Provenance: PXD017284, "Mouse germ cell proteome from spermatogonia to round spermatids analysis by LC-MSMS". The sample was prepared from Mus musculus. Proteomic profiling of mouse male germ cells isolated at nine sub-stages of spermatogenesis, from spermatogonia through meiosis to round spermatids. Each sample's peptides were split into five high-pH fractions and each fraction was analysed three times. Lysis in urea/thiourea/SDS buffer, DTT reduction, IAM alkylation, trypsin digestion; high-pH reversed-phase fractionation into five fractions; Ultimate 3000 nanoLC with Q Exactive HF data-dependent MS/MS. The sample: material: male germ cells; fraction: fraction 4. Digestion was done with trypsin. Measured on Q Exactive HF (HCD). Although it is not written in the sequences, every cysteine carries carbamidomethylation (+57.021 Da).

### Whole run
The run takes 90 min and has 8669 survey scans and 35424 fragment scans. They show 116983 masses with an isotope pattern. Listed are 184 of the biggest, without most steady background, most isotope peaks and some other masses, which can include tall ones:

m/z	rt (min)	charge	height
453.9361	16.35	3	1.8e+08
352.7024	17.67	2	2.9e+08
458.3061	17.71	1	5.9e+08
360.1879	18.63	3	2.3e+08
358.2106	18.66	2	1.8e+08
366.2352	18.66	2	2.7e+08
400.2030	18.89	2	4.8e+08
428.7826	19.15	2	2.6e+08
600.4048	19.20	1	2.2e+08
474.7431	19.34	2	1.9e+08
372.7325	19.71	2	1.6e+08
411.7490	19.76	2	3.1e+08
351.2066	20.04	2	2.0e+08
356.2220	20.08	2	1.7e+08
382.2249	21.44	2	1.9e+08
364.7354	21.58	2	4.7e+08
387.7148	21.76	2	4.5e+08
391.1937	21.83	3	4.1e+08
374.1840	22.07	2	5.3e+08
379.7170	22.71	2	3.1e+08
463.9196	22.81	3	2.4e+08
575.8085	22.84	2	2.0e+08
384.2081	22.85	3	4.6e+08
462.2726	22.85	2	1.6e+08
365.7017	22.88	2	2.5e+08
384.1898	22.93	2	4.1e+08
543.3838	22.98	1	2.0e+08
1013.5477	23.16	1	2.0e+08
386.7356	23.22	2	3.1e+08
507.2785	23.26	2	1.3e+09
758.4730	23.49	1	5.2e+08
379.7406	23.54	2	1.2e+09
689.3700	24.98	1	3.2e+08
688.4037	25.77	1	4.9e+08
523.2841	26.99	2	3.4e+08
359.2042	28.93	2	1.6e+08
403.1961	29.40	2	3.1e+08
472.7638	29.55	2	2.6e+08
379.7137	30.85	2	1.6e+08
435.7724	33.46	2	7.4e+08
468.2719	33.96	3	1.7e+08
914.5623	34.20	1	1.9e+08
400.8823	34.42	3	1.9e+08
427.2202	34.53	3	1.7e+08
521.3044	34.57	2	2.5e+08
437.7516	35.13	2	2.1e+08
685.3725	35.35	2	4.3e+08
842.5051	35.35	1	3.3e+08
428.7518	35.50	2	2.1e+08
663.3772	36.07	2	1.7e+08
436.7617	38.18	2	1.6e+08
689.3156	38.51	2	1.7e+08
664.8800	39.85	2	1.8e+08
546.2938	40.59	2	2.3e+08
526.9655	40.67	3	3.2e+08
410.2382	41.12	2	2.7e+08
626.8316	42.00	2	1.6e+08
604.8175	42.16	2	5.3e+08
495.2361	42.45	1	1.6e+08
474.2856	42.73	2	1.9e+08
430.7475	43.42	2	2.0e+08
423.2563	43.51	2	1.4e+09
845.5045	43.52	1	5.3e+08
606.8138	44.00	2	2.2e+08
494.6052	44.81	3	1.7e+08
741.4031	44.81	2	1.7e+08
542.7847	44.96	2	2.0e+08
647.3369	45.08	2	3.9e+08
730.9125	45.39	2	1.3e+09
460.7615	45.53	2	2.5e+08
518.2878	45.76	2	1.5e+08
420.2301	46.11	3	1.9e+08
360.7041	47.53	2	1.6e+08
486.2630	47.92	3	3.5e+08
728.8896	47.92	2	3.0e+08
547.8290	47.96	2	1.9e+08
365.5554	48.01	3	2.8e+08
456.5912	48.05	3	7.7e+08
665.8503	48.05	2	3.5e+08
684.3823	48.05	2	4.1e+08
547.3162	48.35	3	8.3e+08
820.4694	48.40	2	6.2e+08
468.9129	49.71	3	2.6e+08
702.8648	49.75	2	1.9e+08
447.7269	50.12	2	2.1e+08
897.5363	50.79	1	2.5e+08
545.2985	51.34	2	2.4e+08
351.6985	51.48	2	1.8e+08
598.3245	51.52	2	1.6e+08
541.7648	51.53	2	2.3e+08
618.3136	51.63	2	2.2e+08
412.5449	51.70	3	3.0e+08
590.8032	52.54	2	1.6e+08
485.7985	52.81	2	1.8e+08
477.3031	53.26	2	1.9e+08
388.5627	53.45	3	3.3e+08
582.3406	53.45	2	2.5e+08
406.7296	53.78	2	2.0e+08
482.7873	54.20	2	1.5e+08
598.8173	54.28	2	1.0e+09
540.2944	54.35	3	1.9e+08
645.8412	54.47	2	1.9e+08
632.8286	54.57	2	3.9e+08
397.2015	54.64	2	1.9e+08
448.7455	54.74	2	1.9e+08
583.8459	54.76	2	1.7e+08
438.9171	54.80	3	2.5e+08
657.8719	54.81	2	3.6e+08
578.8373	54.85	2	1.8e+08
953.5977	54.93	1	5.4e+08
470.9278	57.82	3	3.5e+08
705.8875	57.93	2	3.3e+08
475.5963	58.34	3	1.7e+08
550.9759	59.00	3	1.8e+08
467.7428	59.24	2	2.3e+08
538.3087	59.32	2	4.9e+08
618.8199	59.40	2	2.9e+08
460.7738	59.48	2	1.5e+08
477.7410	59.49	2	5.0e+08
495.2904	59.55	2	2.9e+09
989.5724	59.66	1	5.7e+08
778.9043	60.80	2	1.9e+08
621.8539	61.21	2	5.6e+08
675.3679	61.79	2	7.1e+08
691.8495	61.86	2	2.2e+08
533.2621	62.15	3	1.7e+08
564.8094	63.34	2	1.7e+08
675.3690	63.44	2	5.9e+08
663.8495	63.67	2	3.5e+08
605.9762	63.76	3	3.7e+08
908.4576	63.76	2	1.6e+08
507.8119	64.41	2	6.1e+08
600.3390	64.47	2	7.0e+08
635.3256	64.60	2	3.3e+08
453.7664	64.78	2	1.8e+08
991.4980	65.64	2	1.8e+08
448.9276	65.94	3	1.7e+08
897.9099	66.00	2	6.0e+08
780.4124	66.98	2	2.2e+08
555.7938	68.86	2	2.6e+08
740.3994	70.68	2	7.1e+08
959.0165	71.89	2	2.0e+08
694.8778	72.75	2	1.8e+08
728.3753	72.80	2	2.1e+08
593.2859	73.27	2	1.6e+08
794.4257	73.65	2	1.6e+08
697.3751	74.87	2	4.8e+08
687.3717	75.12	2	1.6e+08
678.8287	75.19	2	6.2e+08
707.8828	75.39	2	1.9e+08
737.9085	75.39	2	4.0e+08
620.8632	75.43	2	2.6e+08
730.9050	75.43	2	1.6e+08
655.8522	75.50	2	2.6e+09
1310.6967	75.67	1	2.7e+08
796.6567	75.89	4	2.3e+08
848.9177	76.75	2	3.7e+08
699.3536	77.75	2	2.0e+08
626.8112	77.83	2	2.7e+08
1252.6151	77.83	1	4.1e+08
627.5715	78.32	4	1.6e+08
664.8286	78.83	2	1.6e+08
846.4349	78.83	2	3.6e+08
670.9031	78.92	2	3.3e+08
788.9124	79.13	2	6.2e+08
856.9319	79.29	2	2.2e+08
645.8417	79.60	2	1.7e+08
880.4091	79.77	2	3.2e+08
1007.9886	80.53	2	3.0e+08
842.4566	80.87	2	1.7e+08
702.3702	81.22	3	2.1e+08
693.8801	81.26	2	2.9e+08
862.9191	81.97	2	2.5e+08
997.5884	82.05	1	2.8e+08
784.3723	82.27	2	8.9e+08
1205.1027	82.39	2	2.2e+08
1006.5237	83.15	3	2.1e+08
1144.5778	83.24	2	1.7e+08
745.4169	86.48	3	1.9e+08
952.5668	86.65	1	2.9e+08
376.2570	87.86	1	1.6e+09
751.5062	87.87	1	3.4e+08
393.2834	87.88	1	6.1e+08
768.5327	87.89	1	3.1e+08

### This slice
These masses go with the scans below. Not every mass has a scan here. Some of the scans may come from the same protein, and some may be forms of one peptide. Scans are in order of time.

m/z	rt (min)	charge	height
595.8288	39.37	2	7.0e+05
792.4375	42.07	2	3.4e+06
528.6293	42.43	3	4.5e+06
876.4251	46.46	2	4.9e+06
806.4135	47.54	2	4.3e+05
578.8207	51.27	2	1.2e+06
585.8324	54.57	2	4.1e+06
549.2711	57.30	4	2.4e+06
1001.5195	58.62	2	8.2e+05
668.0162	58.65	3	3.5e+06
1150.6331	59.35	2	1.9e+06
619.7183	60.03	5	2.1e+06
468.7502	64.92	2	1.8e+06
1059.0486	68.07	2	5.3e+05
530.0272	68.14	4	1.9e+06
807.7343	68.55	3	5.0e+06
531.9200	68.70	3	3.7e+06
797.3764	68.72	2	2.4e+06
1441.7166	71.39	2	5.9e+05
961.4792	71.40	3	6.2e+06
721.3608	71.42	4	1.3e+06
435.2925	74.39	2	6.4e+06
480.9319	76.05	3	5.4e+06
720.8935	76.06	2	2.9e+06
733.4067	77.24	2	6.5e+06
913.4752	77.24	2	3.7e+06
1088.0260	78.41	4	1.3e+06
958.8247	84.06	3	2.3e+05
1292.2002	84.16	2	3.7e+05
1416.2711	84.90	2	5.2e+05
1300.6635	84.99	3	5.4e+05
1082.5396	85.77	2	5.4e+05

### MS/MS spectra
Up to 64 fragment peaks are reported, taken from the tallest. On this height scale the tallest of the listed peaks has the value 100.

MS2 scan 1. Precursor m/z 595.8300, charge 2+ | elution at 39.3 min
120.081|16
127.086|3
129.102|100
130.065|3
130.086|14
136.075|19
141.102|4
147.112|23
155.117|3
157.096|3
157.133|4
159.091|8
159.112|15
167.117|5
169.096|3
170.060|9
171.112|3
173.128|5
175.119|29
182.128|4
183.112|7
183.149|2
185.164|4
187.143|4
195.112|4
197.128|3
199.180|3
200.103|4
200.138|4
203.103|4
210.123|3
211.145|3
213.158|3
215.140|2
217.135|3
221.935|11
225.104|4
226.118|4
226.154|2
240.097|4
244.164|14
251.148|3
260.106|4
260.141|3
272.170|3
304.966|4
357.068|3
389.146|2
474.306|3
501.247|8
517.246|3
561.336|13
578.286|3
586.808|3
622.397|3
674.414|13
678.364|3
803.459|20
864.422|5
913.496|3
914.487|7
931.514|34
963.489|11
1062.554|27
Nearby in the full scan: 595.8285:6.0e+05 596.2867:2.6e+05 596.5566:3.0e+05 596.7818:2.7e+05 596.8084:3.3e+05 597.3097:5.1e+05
Top hit: KMQEISSLVR (99%)
Fragment assignments:
y1	175.119
y4	474.306
y5	561.336
y6	674.414
y7	803.459
y8	931.514
y9	1062.554
b2	260.141
b4	517.246
y5-18(2+)	272.170
y8-18	913.496
y8-17	914.487
internal MQE	389.146

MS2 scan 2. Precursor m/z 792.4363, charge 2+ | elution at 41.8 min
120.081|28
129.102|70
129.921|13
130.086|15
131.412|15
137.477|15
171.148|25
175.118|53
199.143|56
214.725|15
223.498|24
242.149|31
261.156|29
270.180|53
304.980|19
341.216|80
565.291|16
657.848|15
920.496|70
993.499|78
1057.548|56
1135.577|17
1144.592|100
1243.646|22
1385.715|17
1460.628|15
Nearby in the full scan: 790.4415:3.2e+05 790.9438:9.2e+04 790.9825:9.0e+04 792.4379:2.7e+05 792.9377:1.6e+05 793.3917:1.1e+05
Top hit: VVAAVSHELITSTTR (99%)
Fragment assignments:
y1	175.118
y5	565.291
y8	920.496
y9	1057.548
y10	1144.592
y11	1243.646
y12(2+)	657.848
y13	1385.715
b2	199.143
b3	270.180
b4	341.216
a2	171.148
internal VAA	242.149

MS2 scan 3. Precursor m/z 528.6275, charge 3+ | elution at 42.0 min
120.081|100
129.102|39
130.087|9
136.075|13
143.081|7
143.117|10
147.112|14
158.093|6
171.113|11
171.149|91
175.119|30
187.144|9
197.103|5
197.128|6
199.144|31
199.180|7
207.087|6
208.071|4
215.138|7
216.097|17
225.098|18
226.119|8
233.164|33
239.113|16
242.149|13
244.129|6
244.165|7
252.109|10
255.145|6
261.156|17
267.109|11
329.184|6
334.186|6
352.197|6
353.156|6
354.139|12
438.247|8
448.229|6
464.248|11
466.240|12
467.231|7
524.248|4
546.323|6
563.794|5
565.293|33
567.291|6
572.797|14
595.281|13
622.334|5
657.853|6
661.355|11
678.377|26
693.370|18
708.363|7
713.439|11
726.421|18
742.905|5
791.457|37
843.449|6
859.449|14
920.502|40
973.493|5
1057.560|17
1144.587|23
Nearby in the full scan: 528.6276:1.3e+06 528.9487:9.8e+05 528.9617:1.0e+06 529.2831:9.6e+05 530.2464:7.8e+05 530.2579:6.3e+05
The same neutral mass as scan 2, at another charge and at about the same time. The peaks in common include scan 2's b2, y1, y5, y8, y9, y10 and y12(2+).
Top hit: VVAAVSHELITSTTR (99%)
Fragment assignments:
y1	175.119
y4	464.248
y5	565.293
y6	678.377
y7	791.457
y8	920.502
y9	1057.560
y10	1144.587
y10(2+)	572.797
y11(2+)	622.334
y12(2+)	657.853
y13(2+)	693.370
y14(2+)	742.905
b2	199.144
y1-17	158.093
y6-17	661.355
y10-18(2+)	563.794
a2	171.149
internal AA	143.081
internal VA-28	143.117
internal VA	171.113
internal IT-28	187.144
internal SH-28	197.103
internal IT-18	197.128
internal SH-18	207.087
internal IT	215.138
internal SH	225.098
internal HE-28	239.113
internal VAA	242.149
internal HE	267.109
internal AAVS	329.184
internal SHE	354.139

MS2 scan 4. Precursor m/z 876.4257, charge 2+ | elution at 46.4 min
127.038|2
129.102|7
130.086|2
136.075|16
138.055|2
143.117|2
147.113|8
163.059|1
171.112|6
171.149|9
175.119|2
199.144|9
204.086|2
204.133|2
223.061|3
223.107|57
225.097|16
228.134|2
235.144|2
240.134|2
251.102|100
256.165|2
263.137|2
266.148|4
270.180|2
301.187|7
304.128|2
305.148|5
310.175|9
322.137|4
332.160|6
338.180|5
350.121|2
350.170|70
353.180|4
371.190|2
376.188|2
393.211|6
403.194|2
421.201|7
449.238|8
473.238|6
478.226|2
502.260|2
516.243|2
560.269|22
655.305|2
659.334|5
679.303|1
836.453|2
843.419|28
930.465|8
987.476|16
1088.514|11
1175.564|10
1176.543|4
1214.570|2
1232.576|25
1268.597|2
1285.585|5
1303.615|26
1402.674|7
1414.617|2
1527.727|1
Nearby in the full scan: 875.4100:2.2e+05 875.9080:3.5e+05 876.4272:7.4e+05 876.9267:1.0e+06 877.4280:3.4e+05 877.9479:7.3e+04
Top hit: SYVVAGSTGSPSVSYYK (99%)
Fragment assignments:
y1	147.113
y2	310.175
y3	473.238
y4	560.269
y5	659.334
y7	843.419
y9	987.476
y10	1088.514
y11	1175.564
y12	1232.576
y13	1303.615
y14	1402.674
b2	251.102
b3	350.170
b4	449.238
y1-18	129.102
y1-17	130.086
y12-18	1214.570
b3-18	332.160
b5-18	502.260
a2	223.107
internal VA-28	143.117
internal VA	171.112
internal VV-28	171.149
internal VV	199.144
internal VAG	228.134
internal YV-28	235.144
internal YV	263.137
internal VVA	270.180
internal SPSV	371.190
imm. Y	136.075

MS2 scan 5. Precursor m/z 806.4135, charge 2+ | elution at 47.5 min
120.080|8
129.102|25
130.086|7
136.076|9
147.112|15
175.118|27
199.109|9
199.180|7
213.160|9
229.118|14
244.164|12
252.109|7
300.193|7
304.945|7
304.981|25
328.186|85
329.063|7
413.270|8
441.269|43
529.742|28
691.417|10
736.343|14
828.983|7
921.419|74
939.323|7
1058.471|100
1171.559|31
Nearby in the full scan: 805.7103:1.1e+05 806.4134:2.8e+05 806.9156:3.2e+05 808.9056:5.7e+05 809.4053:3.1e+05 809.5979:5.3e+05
Top hit: LDVLIHNAGISSCGR (99%)
Fragment assignments:
y1	175.118
y7	736.343
y9	921.419
y10	1058.471
y10(2+)	529.742
y11	1171.559
b2	229.118
b3	328.186
b4	441.269
b6	691.417
a3	300.193
internal VL	213.160
internal HN	252.109

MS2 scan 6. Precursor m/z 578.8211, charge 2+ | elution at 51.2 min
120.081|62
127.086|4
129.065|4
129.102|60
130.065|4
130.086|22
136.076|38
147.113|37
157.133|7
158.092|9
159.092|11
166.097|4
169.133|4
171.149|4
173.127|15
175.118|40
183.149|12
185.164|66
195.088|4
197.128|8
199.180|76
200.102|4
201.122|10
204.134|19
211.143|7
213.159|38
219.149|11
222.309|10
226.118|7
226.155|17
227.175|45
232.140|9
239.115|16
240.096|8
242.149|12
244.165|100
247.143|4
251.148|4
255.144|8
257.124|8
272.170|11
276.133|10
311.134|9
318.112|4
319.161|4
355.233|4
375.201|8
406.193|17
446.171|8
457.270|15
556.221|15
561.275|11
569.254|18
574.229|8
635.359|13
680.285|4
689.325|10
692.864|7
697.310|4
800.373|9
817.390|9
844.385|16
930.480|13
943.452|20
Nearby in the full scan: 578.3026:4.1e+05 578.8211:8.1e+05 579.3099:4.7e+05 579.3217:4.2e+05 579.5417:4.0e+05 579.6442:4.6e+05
Top hit: LLIQQAMDPK (99%)
Fragment assignments:
y1	147.113
y2	244.165
y5	561.275
y6	689.325
y7	817.390
y8	930.480
b2	227.175
y1-18	129.102
y1-17	130.086
y2-18	226.155
y7-17	800.373
a2	199.180
internal AMD	318.112
internal LIQ	355.233
internal QAMD	446.171

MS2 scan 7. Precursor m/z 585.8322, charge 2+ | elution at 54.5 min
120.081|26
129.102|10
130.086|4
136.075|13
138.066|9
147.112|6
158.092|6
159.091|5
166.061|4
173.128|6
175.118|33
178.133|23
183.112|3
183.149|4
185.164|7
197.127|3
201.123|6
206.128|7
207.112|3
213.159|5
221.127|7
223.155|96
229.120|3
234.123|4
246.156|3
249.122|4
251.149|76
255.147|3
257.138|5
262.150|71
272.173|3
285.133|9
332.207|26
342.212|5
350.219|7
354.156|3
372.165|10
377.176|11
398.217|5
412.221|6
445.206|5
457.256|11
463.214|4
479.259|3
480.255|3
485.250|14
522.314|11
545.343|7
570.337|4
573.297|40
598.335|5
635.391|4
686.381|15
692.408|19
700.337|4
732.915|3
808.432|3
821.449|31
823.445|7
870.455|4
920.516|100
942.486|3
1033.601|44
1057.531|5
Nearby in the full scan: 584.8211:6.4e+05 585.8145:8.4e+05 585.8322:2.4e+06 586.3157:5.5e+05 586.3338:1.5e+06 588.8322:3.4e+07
Top hit: HLVEFSVLAR (99%)
Fragment assignments:
y1	175.118
y2	246.156
y5	545.343
y6	692.408
y7	821.449
y8	920.516
y9	1033.601
b2	251.149
b3	350.219
b4	479.259
y1-17	158.092
y3-17	342.212
b3-18	332.207
a2	223.155
internal LV-28	185.164
internal VE-28	201.123
internal LV	213.159
internal VE	229.120
internal VEFS	463.214
imm. F	120.081

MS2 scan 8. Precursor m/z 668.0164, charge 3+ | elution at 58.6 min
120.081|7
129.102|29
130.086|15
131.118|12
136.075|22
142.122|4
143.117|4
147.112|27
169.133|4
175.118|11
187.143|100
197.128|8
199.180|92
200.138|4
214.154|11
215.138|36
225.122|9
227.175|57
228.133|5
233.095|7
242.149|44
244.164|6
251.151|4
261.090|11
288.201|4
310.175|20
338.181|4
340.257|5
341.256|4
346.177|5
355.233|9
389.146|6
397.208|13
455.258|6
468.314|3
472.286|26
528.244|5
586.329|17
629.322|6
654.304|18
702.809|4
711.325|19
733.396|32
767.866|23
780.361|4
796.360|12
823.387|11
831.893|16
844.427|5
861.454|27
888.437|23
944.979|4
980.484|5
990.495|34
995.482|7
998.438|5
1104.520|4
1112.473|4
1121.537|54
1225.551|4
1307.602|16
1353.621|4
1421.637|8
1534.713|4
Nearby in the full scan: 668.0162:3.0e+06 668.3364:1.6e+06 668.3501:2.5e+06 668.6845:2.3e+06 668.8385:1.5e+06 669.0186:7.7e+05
Top hit: LLLQINPEREPGNMSYK (99%)
Fragment assignments:
y1	147.112
y2	310.175
y3	397.208
y4	528.244
y7	796.360
y11	1307.602
y11(2+)	654.304
y12	1421.637
y12(2+)	711.325
y13	1534.713
y13(2+)	767.866
y14(2+)	831.893
y15(2+)	888.437
y16(2+)	944.979
b2	227.175
b3	340.257
b4	468.314
y1-18	129.102
y1-17	130.086
y12-17(2+)	702.809
y14-17(2+)	823.387
a2	199.180
internal IN-28	200.138
internal LQ-28	214.154
internal IN	228.133
internal LQ	242.149
internal LLQ	355.233
imm. Y	136.075
Further peaks fit a co-eluting peptide: TIMEQFNPSLR (2+, m/z 668.34): y1 175.118, b2 215.138, y2 288.201, b3 346.177, y4 472.286, y5 586.329, y6 733.396, y7 861.454, y8 990.495, y9 1121.537

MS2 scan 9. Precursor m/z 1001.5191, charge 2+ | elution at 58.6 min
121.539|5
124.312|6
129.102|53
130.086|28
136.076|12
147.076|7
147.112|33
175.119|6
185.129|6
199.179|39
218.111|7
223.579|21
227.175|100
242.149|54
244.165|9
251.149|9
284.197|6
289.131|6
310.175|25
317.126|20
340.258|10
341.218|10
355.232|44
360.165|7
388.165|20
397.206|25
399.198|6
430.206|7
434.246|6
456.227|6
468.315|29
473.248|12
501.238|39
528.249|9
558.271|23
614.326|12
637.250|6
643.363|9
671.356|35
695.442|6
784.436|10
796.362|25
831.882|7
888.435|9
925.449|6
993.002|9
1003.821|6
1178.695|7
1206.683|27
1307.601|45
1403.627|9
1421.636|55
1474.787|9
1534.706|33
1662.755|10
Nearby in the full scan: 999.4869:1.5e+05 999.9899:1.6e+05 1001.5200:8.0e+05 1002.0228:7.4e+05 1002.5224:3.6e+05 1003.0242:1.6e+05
The same neutral mass as scan 8, in a different charge state and at about the same time. Shared peaks include that scan's y1, y2, y3, y4, y7, y11, y12 and y15(2+).
Top hit: LLLQINPEREPGNMSYK (99%)
Fragment assignments:
y1	147.112
y2	310.175
y3	397.206
y4	528.249
y7	796.362
y11	1307.601
y12	1421.636
y15(2+)	888.435
b2	227.175
b3	340.258
b4	468.315
b6	695.442
b10	1206.683
b13	1474.787
y1-18	129.102
y1-17	130.086
y12-18	1403.627
b11-18(2+)	643.363
a2	199.179
precursor-17(2+)	993.002
internal LQ	242.149
internal LLQ	355.232
imm. Y	136.076

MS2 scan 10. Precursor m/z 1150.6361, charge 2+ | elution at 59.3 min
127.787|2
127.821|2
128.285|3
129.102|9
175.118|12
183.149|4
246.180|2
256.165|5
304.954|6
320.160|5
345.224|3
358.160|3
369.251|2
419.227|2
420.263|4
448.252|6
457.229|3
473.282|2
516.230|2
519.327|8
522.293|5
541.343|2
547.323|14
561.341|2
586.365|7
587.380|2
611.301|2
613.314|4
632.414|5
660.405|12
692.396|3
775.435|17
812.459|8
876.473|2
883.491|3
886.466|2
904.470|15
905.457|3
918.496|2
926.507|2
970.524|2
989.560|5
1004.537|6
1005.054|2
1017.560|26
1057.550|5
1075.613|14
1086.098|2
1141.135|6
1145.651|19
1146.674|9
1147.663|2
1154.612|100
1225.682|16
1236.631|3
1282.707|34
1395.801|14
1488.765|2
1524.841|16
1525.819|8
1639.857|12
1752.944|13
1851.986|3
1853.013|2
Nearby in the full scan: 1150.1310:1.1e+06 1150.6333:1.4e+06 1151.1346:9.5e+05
Top hit: KYGVVLDEIKPSSAPELQAVR selected as M+1 (99%)
Fragment assignments:
y1	175.118
y3	345.224
y4	473.282
y5	586.365
y7	812.459
y8	883.491
y9	970.524
y10	1057.550
y11	1154.612
y12	1282.707
y13	1395.801
y14	1524.841
y15	1639.857
y16	1752.944
y17	1851.986
y17(2+)	926.507
y20(2+)	1086.098
b4	448.252
b5	547.323
b6	660.405
b7	775.435
b8	904.470
b9	1017.560
b10	1145.651
b8-18	886.466
b11-17	1225.682
b19-18(2+)	1004.537
a5	519.327
a6	632.414
a8	876.473
a9	989.560
precursor-18(2+)	1141.135
internal GVV	256.165
internal YGV	320.160
internal LDE	358.160
internal YGVV	419.227
internal VLDE	457.229

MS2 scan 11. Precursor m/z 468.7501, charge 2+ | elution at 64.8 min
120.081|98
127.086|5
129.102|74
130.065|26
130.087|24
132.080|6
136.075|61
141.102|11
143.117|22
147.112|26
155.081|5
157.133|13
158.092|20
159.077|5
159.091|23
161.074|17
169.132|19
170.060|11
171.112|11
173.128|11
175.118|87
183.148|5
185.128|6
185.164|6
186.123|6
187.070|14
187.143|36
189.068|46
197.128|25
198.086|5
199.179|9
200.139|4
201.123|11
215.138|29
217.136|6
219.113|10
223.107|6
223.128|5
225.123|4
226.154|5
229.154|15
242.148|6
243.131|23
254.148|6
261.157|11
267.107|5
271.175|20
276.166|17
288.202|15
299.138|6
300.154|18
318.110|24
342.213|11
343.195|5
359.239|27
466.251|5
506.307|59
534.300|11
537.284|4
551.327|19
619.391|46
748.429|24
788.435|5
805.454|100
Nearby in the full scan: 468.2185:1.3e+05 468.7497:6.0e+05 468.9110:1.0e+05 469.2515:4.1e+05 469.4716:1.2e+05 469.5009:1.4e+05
Top hit: MGELFALR (99%)
Fragment assignments:
y1	175.118
y2	288.202
y3	359.239
y4	506.307
y5	619.391
y6	748.429
y7	805.454
b2	189.068
b3	318.110
y1-17	158.092
y2-17	271.175
y3-17	342.213
y7-17	788.435
a2	161.074
internal AL-28	157.133
internal GE-28	159.077
internal AL	185.128
internal GE	187.070
internal EL-28	215.138
internal FA	219.113
internal EL-18	225.123
internal EL	243.131
internal LF	261.157
internal GEL	300.154
imm. F	120.081

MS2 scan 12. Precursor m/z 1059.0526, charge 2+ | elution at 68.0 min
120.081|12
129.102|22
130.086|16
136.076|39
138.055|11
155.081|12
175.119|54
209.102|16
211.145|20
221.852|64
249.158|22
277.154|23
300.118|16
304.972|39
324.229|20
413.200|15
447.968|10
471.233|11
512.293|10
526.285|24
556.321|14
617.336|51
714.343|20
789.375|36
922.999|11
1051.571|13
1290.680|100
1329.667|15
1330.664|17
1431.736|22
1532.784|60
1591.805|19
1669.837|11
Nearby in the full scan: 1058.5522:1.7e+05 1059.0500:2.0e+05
Top hit: YLVAHTSDTLLLGDLNTNR selected as M+1 (90%)
Fragment assignments:
y1	175.119
y5	617.336
y7	789.375
y13	1431.736
y14	1532.784
y15	1669.837
b2	277.154
y6-18	714.343
a2	249.158
internal AH	209.102
imm. Y	136.076

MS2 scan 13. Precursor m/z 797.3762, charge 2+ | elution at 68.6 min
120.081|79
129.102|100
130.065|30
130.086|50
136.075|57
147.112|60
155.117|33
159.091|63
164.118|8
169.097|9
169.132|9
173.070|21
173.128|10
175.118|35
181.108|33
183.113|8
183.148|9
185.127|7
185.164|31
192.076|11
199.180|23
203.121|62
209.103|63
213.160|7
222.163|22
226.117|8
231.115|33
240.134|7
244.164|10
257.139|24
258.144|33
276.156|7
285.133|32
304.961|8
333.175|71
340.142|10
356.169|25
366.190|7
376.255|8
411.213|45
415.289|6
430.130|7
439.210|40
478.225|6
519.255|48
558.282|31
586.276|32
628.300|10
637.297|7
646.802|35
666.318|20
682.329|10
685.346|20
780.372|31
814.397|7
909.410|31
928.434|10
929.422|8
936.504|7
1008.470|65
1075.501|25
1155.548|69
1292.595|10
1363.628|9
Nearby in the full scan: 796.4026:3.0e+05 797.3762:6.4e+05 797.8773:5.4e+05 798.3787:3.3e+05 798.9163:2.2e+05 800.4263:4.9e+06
Top hit: VMAHFVENFWGEK (99%)
Fragment assignments:
y1	147.112
y2	276.156
y3	333.175
y4	519.255
y5	666.318
y6	780.372
y7	909.410
y8	1008.470
y9	1155.548
y10	1292.595
y10(2+)	646.802
y11	1363.628
y11(2+)	682.329
b2	231.115
b4	439.210
b5	586.276
b6	685.346
b7	814.397
b8	928.434
b9	1075.501
y1-18	129.102
y1-17	130.086
y2-18	258.144
a2	203.121
a4	411.213
a5	558.282
internal AH-28	181.108
internal AH	209.103
internal HF-28	257.139
internal HF	285.133
internal MAH	340.142
internal AHF	356.169
imm. F	120.081
imm. W	159.091

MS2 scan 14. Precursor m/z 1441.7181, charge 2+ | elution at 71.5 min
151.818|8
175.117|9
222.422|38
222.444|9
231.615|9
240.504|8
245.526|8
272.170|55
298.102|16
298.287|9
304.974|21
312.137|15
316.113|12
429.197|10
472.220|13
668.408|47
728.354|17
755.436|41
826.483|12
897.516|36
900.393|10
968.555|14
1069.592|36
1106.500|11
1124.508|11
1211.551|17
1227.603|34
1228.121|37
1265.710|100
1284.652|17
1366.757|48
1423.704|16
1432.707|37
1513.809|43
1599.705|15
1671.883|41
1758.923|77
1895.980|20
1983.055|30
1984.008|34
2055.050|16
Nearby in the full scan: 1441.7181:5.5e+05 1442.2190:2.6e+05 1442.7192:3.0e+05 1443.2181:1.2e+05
Top hit: EADLPMTAASHSSAFTPVTAAASPVSLPR (99%)
Fragment assignments:
y1	175.117
y2	272.170
y6	668.408
y7	755.436
y8	826.483
y9	897.516
y10	968.555
y11	1069.592
y13	1265.710
y14	1366.757
y15	1513.809
y17	1671.883
y18	1758.923
y19	1895.980
y20	1983.055
y25(2+)	1227.603
b3	316.113
b4	429.197
b9	900.393
b11	1124.508
b12	1211.551
b3-18	298.102
b11-18	1106.500
b16-18	1599.705
precursor-18(2+)	1432.707
internal PMTAA	472.220

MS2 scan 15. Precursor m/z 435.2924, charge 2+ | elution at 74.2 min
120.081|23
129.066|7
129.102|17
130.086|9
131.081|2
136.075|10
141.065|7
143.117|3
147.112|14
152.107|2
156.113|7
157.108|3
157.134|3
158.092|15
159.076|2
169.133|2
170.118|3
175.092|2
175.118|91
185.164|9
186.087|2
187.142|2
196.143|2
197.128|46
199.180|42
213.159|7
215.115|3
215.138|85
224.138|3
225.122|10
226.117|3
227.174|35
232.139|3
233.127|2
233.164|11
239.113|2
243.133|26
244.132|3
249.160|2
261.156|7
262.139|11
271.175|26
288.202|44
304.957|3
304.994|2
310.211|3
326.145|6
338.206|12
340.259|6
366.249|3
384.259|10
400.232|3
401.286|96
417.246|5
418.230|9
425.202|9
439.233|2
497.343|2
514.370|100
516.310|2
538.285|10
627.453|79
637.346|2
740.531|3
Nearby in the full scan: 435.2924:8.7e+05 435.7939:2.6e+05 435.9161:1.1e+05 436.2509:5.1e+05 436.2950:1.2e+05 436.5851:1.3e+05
Top hit: EILILLR (35%); else ELLLLIR (35%); else EILLIIR (10%); else ELILLLR (10%)
These differ only by I and L, which have the same mass.
Fragment assignments for the leading candidate:
y1	175.118
y2	288.202
y3	401.286
y4	514.370
y5	627.453
y6	740.531
b2	243.133
y1-18	157.108
y1-17	158.092
y2-17	271.175
y3-17	384.259
y4-17	497.343
b2-18	225.122
b3-18	338.206
a2	215.138
internal IL-28	199.180
internal IL	227.174
internal ILI	340.259

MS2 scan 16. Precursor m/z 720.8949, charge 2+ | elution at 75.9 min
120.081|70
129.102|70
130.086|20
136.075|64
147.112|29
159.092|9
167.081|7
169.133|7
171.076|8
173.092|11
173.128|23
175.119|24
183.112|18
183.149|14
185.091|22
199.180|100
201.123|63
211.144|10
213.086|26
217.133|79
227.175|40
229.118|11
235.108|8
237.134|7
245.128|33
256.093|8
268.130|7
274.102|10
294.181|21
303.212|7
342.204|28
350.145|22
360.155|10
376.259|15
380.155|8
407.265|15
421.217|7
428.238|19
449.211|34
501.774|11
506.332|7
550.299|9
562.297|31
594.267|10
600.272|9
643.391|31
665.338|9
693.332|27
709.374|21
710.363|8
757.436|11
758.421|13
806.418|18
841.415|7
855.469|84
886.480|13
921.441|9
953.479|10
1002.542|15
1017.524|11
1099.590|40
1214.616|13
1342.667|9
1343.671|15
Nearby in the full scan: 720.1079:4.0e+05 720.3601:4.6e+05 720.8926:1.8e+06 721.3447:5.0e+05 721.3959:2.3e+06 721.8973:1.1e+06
Top hit: LLDPFPDHVIFK (99%)
Fragment assignments:
y1	147.112
y2	294.181
y3	407.265
y4	506.332
y5	643.391
y6	758.421
y7	855.469
y7(2+)	428.238
y8	1002.542
y8(2+)	501.774
y9	1099.590
y9(2+)	550.299
y10	1214.616
b2	227.175
b3	342.204
y1-18	129.102
y1-17	130.086
a2	199.180
internal PDH	350.145
internal DPF	360.155
internal PDHV	449.211
internal PDHVI	562.297
internal PFPDH	594.267
internal PFPDHV	693.332
imm. F	120.081

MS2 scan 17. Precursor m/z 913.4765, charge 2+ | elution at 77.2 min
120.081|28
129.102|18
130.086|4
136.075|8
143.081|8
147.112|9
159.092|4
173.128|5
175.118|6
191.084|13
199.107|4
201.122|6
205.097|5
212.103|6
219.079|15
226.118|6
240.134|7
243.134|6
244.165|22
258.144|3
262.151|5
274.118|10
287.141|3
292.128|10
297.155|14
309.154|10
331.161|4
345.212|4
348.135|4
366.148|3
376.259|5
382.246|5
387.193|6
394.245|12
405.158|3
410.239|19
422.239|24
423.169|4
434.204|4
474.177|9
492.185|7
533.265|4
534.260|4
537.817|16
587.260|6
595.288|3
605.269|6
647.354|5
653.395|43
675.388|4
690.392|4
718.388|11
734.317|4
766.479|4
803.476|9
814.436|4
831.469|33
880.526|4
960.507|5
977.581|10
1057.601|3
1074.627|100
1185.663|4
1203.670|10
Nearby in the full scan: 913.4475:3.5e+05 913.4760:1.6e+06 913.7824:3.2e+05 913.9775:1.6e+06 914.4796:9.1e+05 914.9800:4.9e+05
Top hit: SMFGSLEPPNIPQALPK (99%)
Fragment assignments:
y1	147.112
y2	244.165
y6	653.395
y7	766.479
y8	880.526
y9	977.581
y10	1074.627
y10(2+)	537.817
y11	1203.670
b2	219.079
b3	366.148
b4	423.169
y1-18	129.102
y1-17	130.086
y10-17	1057.601
y11-18	1185.663
b3-18	348.135
b4-18	405.158
b5-18	492.185
b6-18	605.269
b7-18	734.317
a2	191.084
internal SL-28	173.128
internal SL	201.122
internal FG	205.097
internal PN	212.103
internal PQ	226.118
internal GSL-18	240.134
internal LE	243.134
internal GSL	258.144
internal FGS-18	274.118
internal FGS	292.128
internal PQA	297.155
internal PPN	309.154
internal IPQA	410.239
internal PPNI	422.239
imm. F	120.081

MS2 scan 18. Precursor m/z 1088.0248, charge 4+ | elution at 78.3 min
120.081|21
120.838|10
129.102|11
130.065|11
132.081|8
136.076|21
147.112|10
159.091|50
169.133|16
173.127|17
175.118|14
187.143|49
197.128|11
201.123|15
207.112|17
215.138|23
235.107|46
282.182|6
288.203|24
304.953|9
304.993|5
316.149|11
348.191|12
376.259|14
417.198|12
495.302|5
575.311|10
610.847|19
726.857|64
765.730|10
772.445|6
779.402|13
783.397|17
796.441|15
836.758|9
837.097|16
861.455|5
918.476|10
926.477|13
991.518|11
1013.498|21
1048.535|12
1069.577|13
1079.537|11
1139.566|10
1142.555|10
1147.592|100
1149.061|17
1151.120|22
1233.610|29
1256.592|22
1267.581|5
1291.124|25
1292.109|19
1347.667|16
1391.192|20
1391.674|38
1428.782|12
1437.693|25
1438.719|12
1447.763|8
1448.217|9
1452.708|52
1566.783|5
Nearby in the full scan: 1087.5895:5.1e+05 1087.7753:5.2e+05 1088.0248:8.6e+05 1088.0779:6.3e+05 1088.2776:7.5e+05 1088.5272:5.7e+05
Top hit: TLSDISNASSSFGWLSLDGDPTNFNEGSQVPERPPKPFPR selected as M+2 (90%)
Fragment assignments:
y1	175.118
y10(2+)	610.847
y14(2+)	796.441
y17(2+)	991.518
y18(2+)	1048.535
y20(2+)	1147.592
y22(2+)	1233.610
y23(2+)	1291.124
y24(2+)	1347.667
y25(2+)	1391.192
b2	215.138
b4	417.198
b13	1267.581
b39(3+)	1391.674
y26-18(2+)	1438.719
b2-18	197.128
a2	187.143
internal LS-28	173.127
internal LS	201.123
internal SF-28	207.112
internal SF	235.107
internal LSD	316.149
imm. F	120.081
imm. W	159.091

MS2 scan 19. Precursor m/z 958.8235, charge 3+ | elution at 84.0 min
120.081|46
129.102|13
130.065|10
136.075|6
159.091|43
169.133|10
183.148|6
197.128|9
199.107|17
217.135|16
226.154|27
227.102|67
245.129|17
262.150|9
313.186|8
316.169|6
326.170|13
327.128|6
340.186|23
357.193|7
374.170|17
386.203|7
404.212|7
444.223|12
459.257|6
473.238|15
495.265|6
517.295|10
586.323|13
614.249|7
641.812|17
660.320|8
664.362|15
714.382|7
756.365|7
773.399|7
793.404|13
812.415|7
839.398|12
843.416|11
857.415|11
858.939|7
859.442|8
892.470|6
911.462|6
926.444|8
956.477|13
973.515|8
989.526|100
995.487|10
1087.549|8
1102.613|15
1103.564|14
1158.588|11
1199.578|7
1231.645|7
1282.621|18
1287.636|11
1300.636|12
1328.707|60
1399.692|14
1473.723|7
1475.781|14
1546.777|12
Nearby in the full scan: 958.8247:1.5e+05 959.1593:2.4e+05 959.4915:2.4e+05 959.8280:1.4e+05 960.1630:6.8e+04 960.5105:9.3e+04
Top hit: LGWSPKPGGDFGTVFPEIPVEFLQEK (99%)
Fragment assignments:
y3	404.212
y4	517.295
y5	664.362
y6	793.404
y7	892.470
y8	989.526
y8(2+)	495.265
y9	1102.613
y10	1231.645
y11	1328.707
y12	1475.781
y20(2+)	1103.564
b3	357.193
b4	444.223
b10	995.487
b12	1199.578
b13	1300.636
b14	1399.692
b15	1546.777
y1-18	129.102
y3-18	386.203
y21-18(2+)	1158.588
b13-18	1282.621
b13-18(2+)	641.812
internal PV-28	169.133
internal PV	197.128
internal PE-28	199.107
internal PK	226.154
internal PE	227.102
internal FP	245.129
internal SPK	313.186
internal PVE	326.170
internal PGGD	327.128
internal PEI	340.186
internal FPE	374.170
internal VFPE	473.238
internal PVEFL	586.323
internal PVEFLQ	714.382
imm. F	120.081
imm. W	159.091

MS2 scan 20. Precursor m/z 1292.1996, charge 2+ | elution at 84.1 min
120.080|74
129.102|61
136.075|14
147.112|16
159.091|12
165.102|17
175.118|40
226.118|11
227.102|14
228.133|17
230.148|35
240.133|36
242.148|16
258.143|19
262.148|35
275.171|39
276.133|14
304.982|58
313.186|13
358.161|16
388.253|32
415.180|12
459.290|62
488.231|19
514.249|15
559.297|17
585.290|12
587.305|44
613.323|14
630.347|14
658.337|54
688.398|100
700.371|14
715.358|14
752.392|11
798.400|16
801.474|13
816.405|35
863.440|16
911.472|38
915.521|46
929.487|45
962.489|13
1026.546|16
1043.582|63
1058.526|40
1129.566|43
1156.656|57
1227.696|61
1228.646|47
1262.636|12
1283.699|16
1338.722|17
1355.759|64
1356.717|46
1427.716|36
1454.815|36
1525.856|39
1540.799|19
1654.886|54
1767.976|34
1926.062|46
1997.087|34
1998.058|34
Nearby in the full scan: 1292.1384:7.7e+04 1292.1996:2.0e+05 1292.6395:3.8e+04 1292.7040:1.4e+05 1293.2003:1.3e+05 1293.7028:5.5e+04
Top hit: TKEEVAGTLEAVQAIQNITQALQK (99%)
Fragment assignments:
y1	147.112
y2	275.171
y3	388.253
y4	459.290
y6	688.398
y7	801.474
y8	915.521
y9	1043.582
y10	1156.656
y11	1227.696
y12	1355.759
y13	1454.815
y14	1525.856
y15	1654.886
y16	1767.976
y18	1926.062
b2	230.148
b4	488.231
b5	587.305
b6	658.337
b7	715.358
b8	816.405
b9	929.487
b10	1058.526
b11	1129.566
b12	1228.646
b13	1356.717
b14	1427.716
b15	1540.799
b19	1997.087
y1-18	129.102
y2-17	258.143
y9-17	1026.546
y12-17	1338.722
b8-18	798.400
b9-18	911.472
a6	630.347
precursor-17(2+)	1283.699
internal VQ	228.133
internal IQ	242.148
internal QAI	313.186
internal EEV	358.161

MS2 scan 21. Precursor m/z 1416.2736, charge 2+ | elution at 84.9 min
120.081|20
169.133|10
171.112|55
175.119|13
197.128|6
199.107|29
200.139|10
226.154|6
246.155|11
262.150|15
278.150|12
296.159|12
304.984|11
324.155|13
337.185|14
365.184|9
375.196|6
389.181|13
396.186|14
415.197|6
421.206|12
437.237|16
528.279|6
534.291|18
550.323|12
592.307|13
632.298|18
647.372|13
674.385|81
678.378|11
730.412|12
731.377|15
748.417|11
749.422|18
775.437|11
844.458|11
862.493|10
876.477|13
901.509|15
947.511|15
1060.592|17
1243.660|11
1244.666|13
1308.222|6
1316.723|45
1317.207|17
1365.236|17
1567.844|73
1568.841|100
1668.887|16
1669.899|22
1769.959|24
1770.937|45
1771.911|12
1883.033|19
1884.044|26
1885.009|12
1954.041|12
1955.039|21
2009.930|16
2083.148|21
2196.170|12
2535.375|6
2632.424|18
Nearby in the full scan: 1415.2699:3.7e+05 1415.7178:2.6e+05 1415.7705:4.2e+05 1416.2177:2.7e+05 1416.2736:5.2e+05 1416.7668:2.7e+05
Top hit: TPPPELLQALTTPGGLGQLTLVQEEAR selected as M+2 (99%)
Fragment assignments:
y1	175.119
y2	246.155
y3	375.196
y5	632.298
y6	731.377
y7	844.458
y11	1243.660
y15	1567.844
y16	1668.887
y17	1769.959
y18	1883.033
y19	1954.041
b2	199.107
b3	296.159
b7	748.417
b8	876.477
b9	947.511
b10	1060.592
b19	1885.009
b3-18	278.150
b7-18	730.412
b12-18	1244.666
b16-18	1568.841
a2	171.112
internal PPE	324.155
internal PPPE	421.206
internal PPEL	437.237
internal PPPEL	534.291
internal PPELL	550.323
internal PPPELL	647.372
internal PPELLQ	678.378
b7 isotope	749.422
y16 isotope	1669.899
y18 isotope	1884.044
y19 isotope	1955.039

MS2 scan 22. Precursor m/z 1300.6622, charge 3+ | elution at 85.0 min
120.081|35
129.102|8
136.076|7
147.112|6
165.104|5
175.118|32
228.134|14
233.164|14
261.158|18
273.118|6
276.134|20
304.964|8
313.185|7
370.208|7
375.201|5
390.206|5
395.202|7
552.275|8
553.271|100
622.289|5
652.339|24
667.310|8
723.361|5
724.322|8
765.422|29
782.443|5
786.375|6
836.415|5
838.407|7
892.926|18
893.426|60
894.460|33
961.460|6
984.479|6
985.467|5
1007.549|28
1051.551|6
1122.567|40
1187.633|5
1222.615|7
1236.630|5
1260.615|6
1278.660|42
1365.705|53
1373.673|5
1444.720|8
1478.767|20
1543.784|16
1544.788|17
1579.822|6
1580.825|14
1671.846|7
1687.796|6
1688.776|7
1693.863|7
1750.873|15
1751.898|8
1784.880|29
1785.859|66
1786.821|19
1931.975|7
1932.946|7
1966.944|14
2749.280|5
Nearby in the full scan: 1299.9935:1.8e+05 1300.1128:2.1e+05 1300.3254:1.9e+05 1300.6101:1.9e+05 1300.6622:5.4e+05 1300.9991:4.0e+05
Top hit: FDLSEGPSKPTTLAVQFLSEGNTLSGVDIELVGTGYR selected as M+2 (98%)
Fragment assignments:
y1	175.118
y3	395.202
y5	553.271
y6	652.339
y7	765.422
y8	894.460
y9	1007.549
y10	1122.567
y12	1278.660
y13	1365.705
y14	1478.767
y15	1579.822
y16	1693.863
y17	1750.873
y19	1966.944
b9	961.460
b12	1260.615
b13	1373.673
b14	1444.720
b15	1543.784
b16	1671.846
b16(2+)	836.415
b18	1931.975
b12-17(2+)	622.289
internal VQ	228.134
internal FL-28	233.164
internal FL	261.158
internal GNT	273.118
internal QF	276.134
internal PSK	313.185
internal GPSK	370.208
internal VQF	375.201
imm. F	120.081
imm. Y	136.076
b15 isotope	1544.788
y15 isotope	1580.825

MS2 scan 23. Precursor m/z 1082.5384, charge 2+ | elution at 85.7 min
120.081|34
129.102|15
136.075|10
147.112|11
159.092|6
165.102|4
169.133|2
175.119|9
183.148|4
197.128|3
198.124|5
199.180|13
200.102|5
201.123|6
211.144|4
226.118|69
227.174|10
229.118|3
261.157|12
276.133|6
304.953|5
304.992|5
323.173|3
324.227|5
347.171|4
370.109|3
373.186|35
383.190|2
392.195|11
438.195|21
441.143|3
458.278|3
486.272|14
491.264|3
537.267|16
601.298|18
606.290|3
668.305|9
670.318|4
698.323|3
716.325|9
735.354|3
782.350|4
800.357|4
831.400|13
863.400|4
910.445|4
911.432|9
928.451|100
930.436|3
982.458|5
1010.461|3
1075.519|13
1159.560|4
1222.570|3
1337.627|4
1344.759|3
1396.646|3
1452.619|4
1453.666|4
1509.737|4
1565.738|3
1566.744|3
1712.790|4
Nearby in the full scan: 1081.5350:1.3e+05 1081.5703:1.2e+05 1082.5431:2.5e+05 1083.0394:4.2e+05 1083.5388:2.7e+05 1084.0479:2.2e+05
Top hit: ILPQFLDDFFPPQDVMNK (99%)
Fragment assignments:
y1	147.112
y2	261.157
y3	392.195
y4	491.264
y5	606.290
y7	831.400
y8	928.451
y9	1075.519
y11	1337.627
y13	1565.738
y14	1712.790
b2	227.174
b3	324.227
y1-18	129.102
y8-18	910.445
y8-17	911.432
a2	199.180
internal LP-28	183.148
internal PQ-28	198.124
internal LD-28	201.123
internal LP	211.144
internal PQ	226.118
internal LD	229.118
internal QF	276.133
internal PPQ	323.173
internal PQF	373.186
internal PPQD	438.195
internal LPQF	486.272
internal PPQDV	537.267
internal PQFLD	601.298
internal PPQDVM	668.305
internal PQFLDD	716.325
imm. F	120.081
y13 isotope	1566.744

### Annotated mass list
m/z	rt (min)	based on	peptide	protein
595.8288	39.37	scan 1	KMQEISSLVR	Atm
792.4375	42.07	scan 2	VVAAVSHELITSTTR	Htt
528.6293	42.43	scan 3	VVAAVSHELITSTTR	Htt
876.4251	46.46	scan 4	SYVVAGSTGSPSVSYYK	Pik3r4
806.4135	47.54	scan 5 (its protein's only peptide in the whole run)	LDVLIHNAGISSCGR	Dhrs13 (rests on one peptide)
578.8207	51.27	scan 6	LLIQQAMDPK	Atm
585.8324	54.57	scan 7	HLVEFSVLAR	Atm
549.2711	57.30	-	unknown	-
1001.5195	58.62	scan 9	LLLQINPEREPGNMSYK	Htt
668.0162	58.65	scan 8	LLLQINPEREPGNMSYK	Htt
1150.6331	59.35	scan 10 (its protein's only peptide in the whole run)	KYGVVLDEIKPSSAPELQAVR selected as M+1	Cope (rests on one peptide)
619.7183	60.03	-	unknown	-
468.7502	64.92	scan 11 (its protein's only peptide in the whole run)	MGELFALR	Rmnd1 (rests on one peptide)
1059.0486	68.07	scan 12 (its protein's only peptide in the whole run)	YLVAHTSDTLLLGDLNTNR selected as M+1	Ift172 (rests on one peptide)
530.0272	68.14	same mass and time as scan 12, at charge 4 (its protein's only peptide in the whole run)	YLVAHTSDTLLLGDLNTNR selected as M+1	Ift172 (rests on one peptide)
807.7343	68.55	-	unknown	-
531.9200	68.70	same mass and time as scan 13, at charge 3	VMAHFVENFWGEK	Fcho2
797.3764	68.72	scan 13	VMAHFVENFWGEK	Fcho2
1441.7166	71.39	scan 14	EADLPMTAASHSSAFTPVTAAASPVSLPR	Dcaf1
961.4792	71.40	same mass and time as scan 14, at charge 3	EADLPMTAASHSSAFTPVTAAASPVSLPR	Dcaf1
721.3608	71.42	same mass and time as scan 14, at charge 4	EADLPMTAASHSSAFTPVTAAASPVSLPR	Dcaf1
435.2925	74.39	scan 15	EILILLR (I or L uncertain)	Dcaf1 (or a close relative)
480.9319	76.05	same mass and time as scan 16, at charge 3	LLDPFPDHVIFK	Atm
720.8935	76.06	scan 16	LLDPFPDHVIFK	Atm
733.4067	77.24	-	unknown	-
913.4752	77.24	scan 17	SMFGSLEPPNIPQALPK	Pik3r4
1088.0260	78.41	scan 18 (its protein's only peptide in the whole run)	TLSDISNASSSFGWLSLDGDPTNFNEGSQVPERPPKPFPR selected as M+2	Cbl (rests on one peptide)
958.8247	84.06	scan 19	LGWSPKPGGDFGTVFPEIPVEFLQEK	Htt
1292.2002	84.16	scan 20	TKEEVAGTLEAVQAIQNITQALQK	Fcho2
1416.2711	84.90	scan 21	TPPPELLQALTTPGGLGQLTLVQEEAR selected as M+2	Htt
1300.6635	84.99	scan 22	FDLSEGPSKPTTLAVQFLSEGNTLSGVDIELVGTGYR selected as M+2	Fcho2
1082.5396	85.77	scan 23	ILPQFLDDFFPPQDVMNK	Htt

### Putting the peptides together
- Scans 1, 6, 7 and 16: 4 peptides of Serine-protein kinase ATM (Atm, Q62388). These scans cover residues 93-102, 1567-1578, 2263-2272 and 3044-3053 of its 3066 residues.
- Scans 2, 3, 8, 9, 19, 21 and 23: 5 peptides of Huntingtin (Htt, P42859). These scans cover residues 365-391, 985-999, 2395-2420, 2574-2590 and 2956-2973 of its 3119 residues.
- Scans 4 and 17: 2 peptides of Phosphoinositide 3-kinase regulatory subunit 4 (Pik3r4, Q8VD65). These scans cover residues 861-877 and 1276-1292 of its 1358 residues.
- Scans 13, 20 and 22: 3 peptides of F-BAR domain only protein 2 (Fcho2, Q3UQN2). These scans cover residues 2-14, 115-138 and 756-792 of its 809 residues.
- Scans 14 and 15: 2 peptides of DDB1- and CUL4-associated factor 1 (Dcaf1, Q80TR8). These scans cover residues 848-854 and 872-900 of its 1506 residues. 1 of the peptides could also come from a close relative.